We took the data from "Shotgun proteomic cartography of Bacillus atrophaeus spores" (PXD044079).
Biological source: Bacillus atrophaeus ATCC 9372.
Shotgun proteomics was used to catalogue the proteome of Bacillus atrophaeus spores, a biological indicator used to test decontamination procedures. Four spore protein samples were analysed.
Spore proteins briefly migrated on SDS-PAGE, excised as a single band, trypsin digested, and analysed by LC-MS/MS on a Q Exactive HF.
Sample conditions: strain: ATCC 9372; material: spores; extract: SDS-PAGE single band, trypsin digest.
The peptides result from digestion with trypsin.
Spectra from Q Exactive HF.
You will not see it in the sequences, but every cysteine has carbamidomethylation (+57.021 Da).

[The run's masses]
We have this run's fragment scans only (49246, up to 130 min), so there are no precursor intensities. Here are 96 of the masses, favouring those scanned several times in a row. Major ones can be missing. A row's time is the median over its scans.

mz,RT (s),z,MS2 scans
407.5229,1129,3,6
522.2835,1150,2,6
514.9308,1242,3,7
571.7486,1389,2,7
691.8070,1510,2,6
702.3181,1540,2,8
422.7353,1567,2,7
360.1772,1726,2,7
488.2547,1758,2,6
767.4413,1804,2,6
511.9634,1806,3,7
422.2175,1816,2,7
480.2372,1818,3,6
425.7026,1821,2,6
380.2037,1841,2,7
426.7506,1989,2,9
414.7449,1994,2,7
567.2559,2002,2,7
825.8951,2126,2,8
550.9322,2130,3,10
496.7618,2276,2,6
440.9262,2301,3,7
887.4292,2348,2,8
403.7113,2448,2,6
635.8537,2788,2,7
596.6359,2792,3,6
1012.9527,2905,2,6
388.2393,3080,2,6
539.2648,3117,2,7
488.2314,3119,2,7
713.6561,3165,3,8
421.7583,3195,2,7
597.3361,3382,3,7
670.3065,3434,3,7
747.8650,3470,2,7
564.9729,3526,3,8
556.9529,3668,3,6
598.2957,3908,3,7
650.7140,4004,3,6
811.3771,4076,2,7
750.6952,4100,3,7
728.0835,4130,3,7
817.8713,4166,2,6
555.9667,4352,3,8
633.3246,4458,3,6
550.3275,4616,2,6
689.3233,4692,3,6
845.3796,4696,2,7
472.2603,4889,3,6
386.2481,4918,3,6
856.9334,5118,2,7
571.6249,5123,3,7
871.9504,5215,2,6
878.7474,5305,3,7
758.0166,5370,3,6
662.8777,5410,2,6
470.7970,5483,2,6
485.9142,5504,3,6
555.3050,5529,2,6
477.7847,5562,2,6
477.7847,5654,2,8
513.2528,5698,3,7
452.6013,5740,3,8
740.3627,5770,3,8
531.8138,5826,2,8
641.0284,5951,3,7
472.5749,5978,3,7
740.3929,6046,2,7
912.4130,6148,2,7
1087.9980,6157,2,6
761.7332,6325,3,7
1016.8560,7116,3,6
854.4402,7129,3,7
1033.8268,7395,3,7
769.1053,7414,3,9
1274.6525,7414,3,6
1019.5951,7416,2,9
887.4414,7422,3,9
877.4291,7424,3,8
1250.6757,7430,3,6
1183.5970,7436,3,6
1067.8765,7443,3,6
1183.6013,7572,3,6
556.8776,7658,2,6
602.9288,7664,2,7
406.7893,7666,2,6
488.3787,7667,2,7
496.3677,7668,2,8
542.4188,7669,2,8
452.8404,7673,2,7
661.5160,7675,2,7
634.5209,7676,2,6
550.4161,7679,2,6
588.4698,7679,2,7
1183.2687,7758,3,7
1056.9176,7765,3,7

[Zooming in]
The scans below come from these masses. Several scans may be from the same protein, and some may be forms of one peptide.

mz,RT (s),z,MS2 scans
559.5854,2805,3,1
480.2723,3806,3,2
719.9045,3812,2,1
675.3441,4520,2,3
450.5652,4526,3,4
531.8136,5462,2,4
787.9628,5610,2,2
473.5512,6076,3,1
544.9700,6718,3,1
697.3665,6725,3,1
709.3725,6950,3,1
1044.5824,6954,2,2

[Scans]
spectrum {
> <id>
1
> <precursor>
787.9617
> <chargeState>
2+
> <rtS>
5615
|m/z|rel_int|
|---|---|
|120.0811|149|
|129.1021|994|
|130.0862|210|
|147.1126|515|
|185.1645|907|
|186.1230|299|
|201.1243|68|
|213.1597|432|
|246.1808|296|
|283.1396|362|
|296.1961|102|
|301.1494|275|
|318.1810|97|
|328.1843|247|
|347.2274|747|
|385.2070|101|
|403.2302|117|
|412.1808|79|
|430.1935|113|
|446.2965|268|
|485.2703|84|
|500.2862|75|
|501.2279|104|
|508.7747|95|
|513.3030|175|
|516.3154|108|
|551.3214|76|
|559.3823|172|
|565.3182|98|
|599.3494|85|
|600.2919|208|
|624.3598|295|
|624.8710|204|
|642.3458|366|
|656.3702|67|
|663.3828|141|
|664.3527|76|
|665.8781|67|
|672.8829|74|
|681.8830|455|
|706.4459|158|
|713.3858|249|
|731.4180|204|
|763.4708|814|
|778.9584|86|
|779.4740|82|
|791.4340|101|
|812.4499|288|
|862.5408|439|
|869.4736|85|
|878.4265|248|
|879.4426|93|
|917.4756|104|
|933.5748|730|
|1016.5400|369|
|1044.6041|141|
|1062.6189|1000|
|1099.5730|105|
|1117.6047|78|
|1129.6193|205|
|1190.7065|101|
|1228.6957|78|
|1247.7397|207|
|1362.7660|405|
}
Peptide matches:
- IVDGKEAVGFLVTVK (near certain)
Protein: Dihydrolipoyllysine-residue succinyltransferase component of 2-oxoglutarate dehydrogenase complex (BATR1942_08350, A0ABM5LXY8)
Explained peaks: 1062.6189 y10 | 129.1021 y1-H2O | 185.1645 a2 | 763.4708 y7 | 347.2274 y3 | 933.5748 y9 | 147.1126 y1 | 681.8830 y13^2+ | 862.5408 y8 | 213.1597 b2 | 1362.7660 y13 | 1016.5400 b10 | 642.3458 b6 | 186.1230 internal GK | 246.1808 y2 | 812.4499 b8 | 301.1494 internal DGK | 446.2965 y4 | 713.3858 b7 | 328.1843 b3 | 130.0862 y1-NH3 | 1247.7397 y12 | 1129.6193 b11 | 731.4180 y14^2+ | 513.3030 b5 | 559.3823 y5 | 706.4459 y6 | 120.0811 immonium F | 1044.6041 y10-H2O | 430.1935 internal DGKE | 1190.7065 y11 | 385.2070 b4 | 565.3182 b11^2+ | 318.1810 internal GFL | 508.7747 b10^2+ | 778.9584 precursor-H2O^2+ | 869.4736 b9 | 1228.6957 b12 | 672.8829 y13-H2O^2+ | 201.1243 internal VT | 656.3702 b13-H2O^2+

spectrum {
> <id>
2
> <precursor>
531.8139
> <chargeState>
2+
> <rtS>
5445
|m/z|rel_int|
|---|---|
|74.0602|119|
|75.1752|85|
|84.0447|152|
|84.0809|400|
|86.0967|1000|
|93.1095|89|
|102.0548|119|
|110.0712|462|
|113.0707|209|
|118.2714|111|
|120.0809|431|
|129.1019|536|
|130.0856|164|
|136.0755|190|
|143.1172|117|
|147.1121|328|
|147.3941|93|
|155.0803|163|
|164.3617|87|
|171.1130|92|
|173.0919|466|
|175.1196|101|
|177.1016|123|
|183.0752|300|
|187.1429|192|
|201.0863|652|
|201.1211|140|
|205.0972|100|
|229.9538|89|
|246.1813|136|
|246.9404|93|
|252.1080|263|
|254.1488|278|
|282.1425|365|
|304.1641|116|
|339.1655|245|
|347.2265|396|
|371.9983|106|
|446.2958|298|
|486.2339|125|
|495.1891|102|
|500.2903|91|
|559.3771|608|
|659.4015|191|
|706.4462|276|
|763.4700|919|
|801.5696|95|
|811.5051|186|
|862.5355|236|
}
Relative to scan 1, the neutral mass is about 512.30 Da lighter. Shared peaks include scan 1's y1, y2, y3, y4, y5, y6, y7 and y8. Moved by the same mass: that scan's b7 to 201.0863 (b2 here).
Peptide matches:
- EAVGFLVTVK (near certain)
Protein: Dihydrolipoyllysine-residue succinyltransferase component of 2-oxoglutarate dehydrogenase complex (BATR1942_08350, A0ABM5LXY8)
Explained peaks: 86.0967 immonium L/I | 763.4700 y7 | 201.0863 b2 | 559.3771 y5 | 129.1019 y1-H2O | 173.0919 a2 | 120.0809 immonium F | 84.0809 immonium K-NH3 | 347.2265 y3 | 282.1425 b3-H2O | 147.1121 y1 | 183.0752 b2-H2O | 446.2958 y4 | 706.4462 y6 | 339.1655 b4-H2O | 862.5355 y8 | 130.0856 y1-NH3 | 84.0447 immonium E-H2O | 201.1211 internal VT | 246.1813 y2 | 486.2339 b5-H2O | 177.1016 internal GF-CO | 102.0548 a1 | 74.0602 immonium T | 143.1172 internal AV-CO | 304.1641 internal VGF | 205.0972 internal GF | 171.1130 internal AV

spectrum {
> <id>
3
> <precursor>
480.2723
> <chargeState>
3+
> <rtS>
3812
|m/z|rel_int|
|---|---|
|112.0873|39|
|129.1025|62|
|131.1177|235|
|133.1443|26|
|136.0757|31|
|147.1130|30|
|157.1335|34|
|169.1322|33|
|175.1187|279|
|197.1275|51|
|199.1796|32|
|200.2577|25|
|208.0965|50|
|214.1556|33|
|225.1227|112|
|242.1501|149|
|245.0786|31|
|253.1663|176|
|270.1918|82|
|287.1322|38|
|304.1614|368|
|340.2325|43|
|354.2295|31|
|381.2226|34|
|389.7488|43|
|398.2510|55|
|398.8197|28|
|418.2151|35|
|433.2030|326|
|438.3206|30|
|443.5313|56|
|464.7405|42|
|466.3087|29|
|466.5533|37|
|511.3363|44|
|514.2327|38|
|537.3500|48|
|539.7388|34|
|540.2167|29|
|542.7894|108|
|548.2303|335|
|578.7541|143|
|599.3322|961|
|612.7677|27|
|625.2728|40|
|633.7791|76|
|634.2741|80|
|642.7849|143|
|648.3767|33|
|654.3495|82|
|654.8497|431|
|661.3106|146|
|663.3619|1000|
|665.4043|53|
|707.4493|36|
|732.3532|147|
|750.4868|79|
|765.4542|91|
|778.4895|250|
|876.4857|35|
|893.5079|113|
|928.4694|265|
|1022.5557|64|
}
Peptide matches:
- IQLRPVAIDEER (near certain)
Protein: Dihydrolipoyllysine-residue succinyltransferase component of 2-oxoglutarate dehydrogenase complex (BATR1942_08350, A0ABM5LXY8)
Explained peaks: 663.3619 y11^2+ | 599.3322 y10^2+ | 654.8497 y11-NH3^2+ | 304.1614 y2 | 548.2303 y4 | 433.2030 y3 | 175.1187 y1 | 928.4694 y8 | 778.4895 b7 | 242.1501 b2 | 732.3532 y6 | 661.3106 y5 | 225.1227 b2-NH3 | 542.7894 y9^2+ | 270.1918 internal LR | 654.3495 y11-H2O^2+ | 398.2510 internal QLR | 197.1275 internal PV | 208.0965 y3-H2O^2+ | 511.3363 b4 | 389.7488 b7^2+ | 464.7405 y8^2+ | 112.0873 immonium R-NH3 | 287.1322 y2-NH3 | 707.4493 b6 | 214.1556 a2 | 169.1322 internal PV-CO | 354.2295 b6^2+ | 245.0786 internal DE

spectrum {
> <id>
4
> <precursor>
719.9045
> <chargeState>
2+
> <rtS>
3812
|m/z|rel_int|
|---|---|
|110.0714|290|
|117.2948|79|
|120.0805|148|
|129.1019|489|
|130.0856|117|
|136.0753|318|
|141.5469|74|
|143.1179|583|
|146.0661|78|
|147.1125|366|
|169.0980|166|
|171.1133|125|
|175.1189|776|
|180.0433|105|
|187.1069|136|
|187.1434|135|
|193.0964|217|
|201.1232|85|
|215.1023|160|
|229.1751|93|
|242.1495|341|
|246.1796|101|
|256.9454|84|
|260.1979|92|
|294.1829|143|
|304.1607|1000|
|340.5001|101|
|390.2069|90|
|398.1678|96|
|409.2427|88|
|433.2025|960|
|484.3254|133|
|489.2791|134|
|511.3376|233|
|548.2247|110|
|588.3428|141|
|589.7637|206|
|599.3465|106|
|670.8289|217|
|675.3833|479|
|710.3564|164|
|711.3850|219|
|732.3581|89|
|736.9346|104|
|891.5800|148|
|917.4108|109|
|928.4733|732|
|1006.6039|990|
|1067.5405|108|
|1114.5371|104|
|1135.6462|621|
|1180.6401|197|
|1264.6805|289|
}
Same neutral mass as scan 3, at another charge and at about the same time. Shared peaks include that scan's b2, b4, y1, y2, y3, y4, y6 and y8.
Peptide matches:
- IQLRPVAIDEER (near certain)
Protein: Dihydrolipoyllysine-residue succinyltransferase component of 2-oxoglutarate dehydrogenase complex (BATR1942_08350, A0ABM5LXY8)
Explained peaks: 304.1607 y2 | 1006.6039 b9 | 433.2025 y3 | 175.1189 y1 | 928.4733 y8 | 1135.6462 b10 | 143.1179 internal VA-CO | 242.1495 b2 | 1264.6805 b11 | 511.3376 b4 | 711.3850 precursor-NH3^2+ | 1180.6401 y10-NH3 | 891.5800 b8 | 171.1133 internal VA | 548.2247 y4 | 1067.5405 y9-NH3 | 732.3581 y6

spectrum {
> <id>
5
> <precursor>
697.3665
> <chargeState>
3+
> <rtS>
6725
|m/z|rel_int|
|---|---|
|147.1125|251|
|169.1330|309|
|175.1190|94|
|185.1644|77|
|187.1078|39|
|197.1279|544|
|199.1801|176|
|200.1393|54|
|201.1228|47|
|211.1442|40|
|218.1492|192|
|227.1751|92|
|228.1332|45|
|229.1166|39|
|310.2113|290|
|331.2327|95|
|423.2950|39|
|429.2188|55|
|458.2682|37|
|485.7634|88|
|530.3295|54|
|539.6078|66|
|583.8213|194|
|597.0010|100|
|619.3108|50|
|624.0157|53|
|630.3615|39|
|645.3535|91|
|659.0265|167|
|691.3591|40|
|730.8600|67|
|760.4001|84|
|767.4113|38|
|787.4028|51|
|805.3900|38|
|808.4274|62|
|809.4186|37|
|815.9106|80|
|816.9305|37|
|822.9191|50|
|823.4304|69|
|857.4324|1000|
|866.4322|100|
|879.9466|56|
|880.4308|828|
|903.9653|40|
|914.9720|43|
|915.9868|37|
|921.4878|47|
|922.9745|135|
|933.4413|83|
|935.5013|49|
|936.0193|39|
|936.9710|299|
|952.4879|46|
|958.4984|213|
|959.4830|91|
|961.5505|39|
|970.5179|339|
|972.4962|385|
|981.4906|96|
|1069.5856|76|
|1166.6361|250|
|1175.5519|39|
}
Peptide matches:
- DADRLSFAGIEREIGELAK (near certain)
Protein: Dihydrolipoyllysine-residue succinyltransferase component of 2-oxoglutarate dehydrogenase complex (BATR1942_08350, A0ABM5LXY8)
Explained peaks: 880.4308 b16^2+ | 972.4962 b18^2+ | 936.9710 b17^2+ | 147.1125 y1 | 218.1492 y2 | 659.0265 y18^3+ | 597.0010 y16^3+ | 331.2327 y3 | 760.4001 y14^2+ | 933.4413 b9 | 815.9106 b15^2+ | 730.8600 b13^2+ | 808.4274 y15-NH3^2+ | 200.1393 y2-H2O | 787.4028 b14^2+ | 201.1228 y2-NH3 | 691.3591 precursor-H2O^3+ | 1175.5519 b11 | 805.3900 b7 | 458.2682 y8^2+

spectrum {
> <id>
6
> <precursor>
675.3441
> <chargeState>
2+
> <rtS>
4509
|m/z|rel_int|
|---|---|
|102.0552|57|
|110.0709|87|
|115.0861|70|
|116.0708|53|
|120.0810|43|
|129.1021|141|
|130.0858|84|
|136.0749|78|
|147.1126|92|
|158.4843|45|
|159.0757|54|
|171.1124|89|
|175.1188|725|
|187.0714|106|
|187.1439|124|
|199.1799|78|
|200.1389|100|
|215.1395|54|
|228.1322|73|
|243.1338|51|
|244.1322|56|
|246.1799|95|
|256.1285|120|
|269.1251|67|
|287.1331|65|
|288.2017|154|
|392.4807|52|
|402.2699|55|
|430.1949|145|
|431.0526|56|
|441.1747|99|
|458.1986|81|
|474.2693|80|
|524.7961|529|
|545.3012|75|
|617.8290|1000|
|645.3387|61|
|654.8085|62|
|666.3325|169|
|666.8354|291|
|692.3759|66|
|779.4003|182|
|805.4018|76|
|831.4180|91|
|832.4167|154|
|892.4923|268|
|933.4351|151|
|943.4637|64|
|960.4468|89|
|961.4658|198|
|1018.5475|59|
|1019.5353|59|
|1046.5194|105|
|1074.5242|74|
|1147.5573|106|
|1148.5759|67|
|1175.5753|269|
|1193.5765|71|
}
Peptide matches:
- DADRLSFAGIER (near certain)
Protein: Dihydrolipoyllysine-residue succinyltransferase component of 2-oxoglutarate dehydrogenase complex (BATR1942_08350, A0ABM5LXY8)
Explained peaks: 617.8290 y11^2+ | 175.1188 y1 | 524.7961 y9^2+ | 666.8354 precursor-NH3^2+ | 1175.5753 b11 | 892.4923 y8 | 779.4003 y7 | 666.3325 precursor-H2O^2+ | 933.4351 b9 | 430.1949 b8-NH3^2+ | 187.0714 b2 | 1046.5194 b10 | 441.1747 b4-NH3 | 171.1124 internal GI | 458.1986 b4 | 474.2693 y4 | 545.3012 y5 | 692.3759 y6 | 287.1331 y2-NH3 | 102.0552 immonium E | 215.1395 internal IE-CO | 159.0757 a2 | 243.1338 internal IE | 120.0810 immonium F

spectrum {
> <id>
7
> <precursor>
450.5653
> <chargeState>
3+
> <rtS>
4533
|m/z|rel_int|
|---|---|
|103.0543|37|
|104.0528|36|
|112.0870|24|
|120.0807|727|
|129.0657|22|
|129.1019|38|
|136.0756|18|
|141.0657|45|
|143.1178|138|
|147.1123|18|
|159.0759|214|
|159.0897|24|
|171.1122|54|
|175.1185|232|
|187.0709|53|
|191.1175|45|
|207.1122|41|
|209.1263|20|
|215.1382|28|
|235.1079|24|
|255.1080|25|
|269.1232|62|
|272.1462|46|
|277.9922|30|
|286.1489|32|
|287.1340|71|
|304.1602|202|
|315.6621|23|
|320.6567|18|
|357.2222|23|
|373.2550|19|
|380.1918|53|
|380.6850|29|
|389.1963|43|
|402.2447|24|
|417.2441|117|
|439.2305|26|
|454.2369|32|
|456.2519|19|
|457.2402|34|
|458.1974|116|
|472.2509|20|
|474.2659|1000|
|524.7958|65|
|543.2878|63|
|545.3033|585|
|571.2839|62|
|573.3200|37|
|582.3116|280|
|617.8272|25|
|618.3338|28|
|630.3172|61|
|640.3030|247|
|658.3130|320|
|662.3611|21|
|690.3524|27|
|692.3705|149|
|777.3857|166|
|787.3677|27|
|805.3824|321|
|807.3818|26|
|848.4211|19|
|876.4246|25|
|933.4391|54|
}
The same neutral mass as scan 6, at another charge and at about the same time. Shared peaks include that scan's b4, b9, y1, y4, y5, y6, y9^2+ and y11^2+.
Peptide matches:
- DADRLSFAGIER (near certain)
Protein: Dihydrolipoyllysine-residue succinyltransferase component of 2-oxoglutarate dehydrogenase complex (BATR1942_08350, A0ABM5LXY8)
Explained peaks: 474.2659 y4 | 120.0807 immonium F | 545.3033 y5 | 805.3824 b7 | 658.3130 b6 | 582.3116 y10^2+ | 640.3030 b6-H2O | 175.1185 y1 | 159.0759 a2 | 304.1602 y2 | 777.3857 a7 | 692.3705 y6 | 143.1178 internal GI-CO | 417.2441 y3 | 458.1974 b4 | 287.1340 y2-NH3 | 524.7958 y9^2+ | 543.2878 a5 | 571.2839 b5 | 630.3172 a6 | 933.4391 b9 | 171.1122 internal GI | 187.0709 b2 | 207.1122 internal SF-CO | 457.2402 y4-NH3 | 286.1489 y2-H2O | 618.3338 y11^2+ isotope | 787.3677 b7-H2O | 876.4246 b8 | 617.8272 y11^2+ | 235.1079 internal SF | 112.0870 immonium R-NH3 | 357.2222 internal RLS | 129.0657 internal AG | 472.2509 internal DRLS | 209.1263 y3^2+ | 456.2519 y4-H2O | 848.4211 a8 | 320.6567 b6-H2O^2+

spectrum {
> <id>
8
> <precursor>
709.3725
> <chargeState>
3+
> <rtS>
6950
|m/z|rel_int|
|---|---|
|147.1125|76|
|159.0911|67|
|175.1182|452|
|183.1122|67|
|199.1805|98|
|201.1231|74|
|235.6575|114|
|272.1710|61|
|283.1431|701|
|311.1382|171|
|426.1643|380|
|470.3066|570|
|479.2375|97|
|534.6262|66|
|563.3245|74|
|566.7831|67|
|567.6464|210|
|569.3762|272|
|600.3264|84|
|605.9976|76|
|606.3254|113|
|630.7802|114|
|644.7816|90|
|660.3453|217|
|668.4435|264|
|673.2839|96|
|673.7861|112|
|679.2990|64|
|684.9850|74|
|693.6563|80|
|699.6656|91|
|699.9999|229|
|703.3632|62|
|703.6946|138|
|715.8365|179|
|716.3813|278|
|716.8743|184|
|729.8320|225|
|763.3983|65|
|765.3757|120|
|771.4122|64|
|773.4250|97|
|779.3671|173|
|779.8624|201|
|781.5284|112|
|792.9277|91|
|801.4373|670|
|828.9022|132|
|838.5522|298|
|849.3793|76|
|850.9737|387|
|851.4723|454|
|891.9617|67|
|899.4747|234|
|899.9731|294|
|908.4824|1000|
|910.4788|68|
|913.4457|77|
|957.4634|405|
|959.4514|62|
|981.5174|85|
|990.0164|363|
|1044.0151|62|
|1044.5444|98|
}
Peptide matches:
- FYDVGIAVAANEGLVVPVVR, carrying a potassium ion in place of a proton (+37.956 Da) at an undetermined site (very likely)
Protein: Dihydrolipoyllysine-residue succinyltransferase component of 2-oxoglutarate dehydrogenase complex (BATR1942_08350, A0ABM5LXY8)
Explained peaks: 908.4824 y18^2+ | 283.1431 a2 | 801.4373 y16^2+ | 470.3066 y4 | 851.4723 y17^2+ isotope | 175.1182 y1 | 850.9737 y17^2+ | 426.1643 b3 | 990.0164 y19^2+ | 838.5522 y8 | 899.9731 y18-NH3^2+ | 716.3813 y14^2+ | 569.3762 y5 | 668.4435 y6 | 899.4747 y18-H2O^2+ | 660.3453 y19^3+ | 311.1382 b2 | 703.6946 precursor-NH3^3+ | 235.6575 y4^2+ | 781.5284 y7 | 792.9277 y16-NH3^2+ | 605.9976 y18^3+ | 703.3632 precursor-H2O^3+

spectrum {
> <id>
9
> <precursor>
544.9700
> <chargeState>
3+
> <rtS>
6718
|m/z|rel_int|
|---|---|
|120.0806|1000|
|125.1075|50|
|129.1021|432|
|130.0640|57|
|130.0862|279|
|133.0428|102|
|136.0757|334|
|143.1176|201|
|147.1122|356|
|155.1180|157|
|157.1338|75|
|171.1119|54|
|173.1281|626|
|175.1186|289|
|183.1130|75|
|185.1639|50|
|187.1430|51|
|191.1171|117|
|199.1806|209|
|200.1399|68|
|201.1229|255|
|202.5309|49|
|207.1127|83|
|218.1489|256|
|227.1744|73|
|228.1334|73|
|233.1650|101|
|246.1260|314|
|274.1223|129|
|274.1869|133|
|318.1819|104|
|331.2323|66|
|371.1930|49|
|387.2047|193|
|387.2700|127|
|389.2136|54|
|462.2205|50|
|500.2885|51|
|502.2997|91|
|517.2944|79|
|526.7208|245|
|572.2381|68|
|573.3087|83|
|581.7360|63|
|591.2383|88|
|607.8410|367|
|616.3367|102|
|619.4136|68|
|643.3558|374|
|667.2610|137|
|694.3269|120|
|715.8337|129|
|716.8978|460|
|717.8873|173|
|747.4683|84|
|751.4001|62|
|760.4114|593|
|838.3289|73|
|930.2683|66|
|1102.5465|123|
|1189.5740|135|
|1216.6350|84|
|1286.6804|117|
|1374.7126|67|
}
Compared with scan 5, the neutral mass is about 457.19 Da lighter. Shared peaks include that scan's y1, y2, y3 and y14^2+.
Peptide matches:
- LSFAGIEREIGELAK (near certain)
Protein: Dihydrolipoyllysine-residue succinyltransferase component of 2-oxoglutarate dehydrogenase complex (BATR1942_08350, A0ABM5LXY8)
Explained peaks: 120.0806 immonium F | 173.1281 a2 | 760.4114 y14^2+ | 716.8978 y13^2+ | 129.1021 y1-H2O | 643.3558 y12^2+ | 607.8410 y11^2+ | 147.1122 y1 | 130.0862 y1-NH3 | 218.1489 y2 | 201.1229 b2 | 143.1176 internal GI-CO | 517.2944 y5 | 183.1130 b2-H2O | 200.1399 y2-H2O | 331.2323 y3 | 751.4001 y14-H2O^2+ | 389.2136 internal FAGI | 171.1119 internal GI | 371.1930 internal AGIE

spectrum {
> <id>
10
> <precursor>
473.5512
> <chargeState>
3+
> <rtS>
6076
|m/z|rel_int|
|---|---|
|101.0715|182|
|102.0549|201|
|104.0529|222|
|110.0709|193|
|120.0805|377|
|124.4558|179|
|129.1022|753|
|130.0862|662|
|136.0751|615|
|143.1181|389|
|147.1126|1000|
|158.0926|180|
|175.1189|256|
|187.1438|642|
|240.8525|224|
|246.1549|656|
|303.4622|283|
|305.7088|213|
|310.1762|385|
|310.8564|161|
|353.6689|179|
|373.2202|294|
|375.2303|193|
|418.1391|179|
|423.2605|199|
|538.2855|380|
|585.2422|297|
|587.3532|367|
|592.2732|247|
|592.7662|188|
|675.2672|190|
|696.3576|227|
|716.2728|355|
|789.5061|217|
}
Peptide matches: unknown

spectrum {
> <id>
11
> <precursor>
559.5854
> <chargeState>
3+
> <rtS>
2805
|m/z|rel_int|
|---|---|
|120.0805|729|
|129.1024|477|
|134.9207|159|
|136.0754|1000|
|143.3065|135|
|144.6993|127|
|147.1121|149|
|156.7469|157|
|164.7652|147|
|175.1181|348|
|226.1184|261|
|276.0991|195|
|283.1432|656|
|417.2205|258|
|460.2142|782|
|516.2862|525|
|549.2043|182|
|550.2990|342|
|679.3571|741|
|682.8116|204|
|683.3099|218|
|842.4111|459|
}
Peptide matches: unknown
Part of the spectrum fits: SGMYYVNQR/2 at m/z 559.26, with 175.1181 y1 | 276.0991 b3 | 417.2205 y3 | 516.2862 y4 | 679.3571 y5 | 842.4111 y6

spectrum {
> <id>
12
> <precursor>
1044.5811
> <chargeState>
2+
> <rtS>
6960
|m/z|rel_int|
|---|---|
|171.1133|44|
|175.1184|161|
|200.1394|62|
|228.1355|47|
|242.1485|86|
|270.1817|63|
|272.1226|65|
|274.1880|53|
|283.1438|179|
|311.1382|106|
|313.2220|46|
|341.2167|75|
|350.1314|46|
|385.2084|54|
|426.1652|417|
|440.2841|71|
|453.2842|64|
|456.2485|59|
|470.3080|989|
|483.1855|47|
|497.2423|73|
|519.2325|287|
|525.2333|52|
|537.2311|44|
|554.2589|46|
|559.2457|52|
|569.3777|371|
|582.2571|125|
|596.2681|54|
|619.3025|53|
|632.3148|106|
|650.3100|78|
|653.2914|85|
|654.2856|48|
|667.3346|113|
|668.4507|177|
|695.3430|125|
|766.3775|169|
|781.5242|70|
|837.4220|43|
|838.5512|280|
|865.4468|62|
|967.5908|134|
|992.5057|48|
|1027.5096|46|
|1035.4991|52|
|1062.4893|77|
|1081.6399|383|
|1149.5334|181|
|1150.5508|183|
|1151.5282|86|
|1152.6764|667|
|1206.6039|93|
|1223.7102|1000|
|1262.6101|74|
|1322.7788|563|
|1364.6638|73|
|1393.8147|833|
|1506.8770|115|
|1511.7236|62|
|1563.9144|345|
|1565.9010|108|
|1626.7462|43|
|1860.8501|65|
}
Relative to scan 8, this peptide measures about 37.95 Da lighter. The peaks in common include that scan's b2, b3, y1, y4, y5, y6, y7 and y8.
Peptide matches:
- FYDVGIAVAANEGLVVPVVR (near certain)
Protein: Dihydrolipoyllysine-residue succinyltransferase component of 2-oxoglutarate dehydrogenase complex (BATR1942_08350, A0ABM5LXY8)
Explained peaks: 1223.7102 y12 | 470.3080 y4 | 1393.8147 y14 | 1152.6764 y11 | 1322.7788 y13 | 426.1652 b3 | 1081.6399 y10 | 569.3777 y5 | 1563.9144 y16 | 838.5512 y8 | 283.1438 a2 | 668.4507 y6 | 766.3775 b7 | 175.1184 y1 | 967.5908 y9 | 582.2571 b5 | 695.3430 b6 | 1506.8770 y15 | 311.1382 b2 | 242.1485 internal GIA | 341.2167 internal VGIA | 497.2423 a4 | 781.5242 y7 | 272.1226 internal DVG | 453.2842 y4-NH3 | 270.1817 internal VGI | 865.4468 b8 | 385.2084 internal DVGI | 274.1880 y2 | 525.2333 b4 | 554.2589 a5 | 171.1133 internal GI

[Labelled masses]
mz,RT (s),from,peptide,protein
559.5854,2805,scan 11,unknown,-
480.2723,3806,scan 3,IQLRPVAIDEER,Dihydrolipoyllysine-residue succinyltransferase component of 2-oxoglutarate dehydrogenase complex (A0ABM5LXY8)
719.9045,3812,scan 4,IQLRPVAIDEER,Dihydrolipoyllysine-residue succinyltransferase component of 2-oxoglutarate dehydrogenase complex (A0ABM5LXY8)
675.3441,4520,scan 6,DADRLSFAGIER,Dihydrolipoyllysine-residue succinyltransferase component of 2-oxoglutarate dehydrogenase complex (A0ABM5LXY8)
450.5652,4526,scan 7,DADRLSFAGIER,Dihydrolipoyllysine-residue succinyltransferase component of 2-oxoglutarate dehydrogenase complex (A0ABM5LXY8)
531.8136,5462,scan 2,EAVGFLVTVK,Dihydrolipoyllysine-residue succinyltransferase component of 2-oxoglutarate dehydrogenase complex (A0ABM5LXY8)
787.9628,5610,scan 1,IVDGKEAVGFLVTVK,Dihydrolipoyllysine-residue succinyltransferase component of 2-oxoglutarate dehydrogenase complex (A0ABM5LXY8)
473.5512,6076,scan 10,unknown,-
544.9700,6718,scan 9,LSFAGIEREIGELAK,Dihydrolipoyllysine-residue succinyltransferase component of 2-oxoglutarate dehydrogenase complex (A0ABM5LXY8)
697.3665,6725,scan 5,DADRLSFAGIEREIGELAK,Dihydrolipoyllysine-residue succinyltransferase component of 2-oxoglutarate dehydrogenase complex (A0ABM5LXY8)
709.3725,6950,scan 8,FYDVGIAVAANEGLVVPVVR with a potassium ion in place of a proton (+37.956 Da); the site is not settled,Dihydrolipoyllysine-residue succinyltransferase component of 2-oxoglutarate dehydrogenase complex (A0ABM5LXY8)
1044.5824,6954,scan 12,FYDVGIAVAANEGLVVPVVR,Dihydrolipoyllysine-residue succinyltransferase component of 2-oxoglutarate dehydrogenase complex (A0ABM5LXY8)

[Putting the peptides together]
- Scans 1, 2, 3, 4, 5, 6, 7, 8, 9 and 12: 7 peptides of Dihydrolipoyllysine-residue succinyltransferase component of 2-oxoglutarate dehydrogenase complex (BATR1942_08350, A0ABM5LXY8). These scans cover residues 277-315, 362-373 and 390-404 of its 417 residues.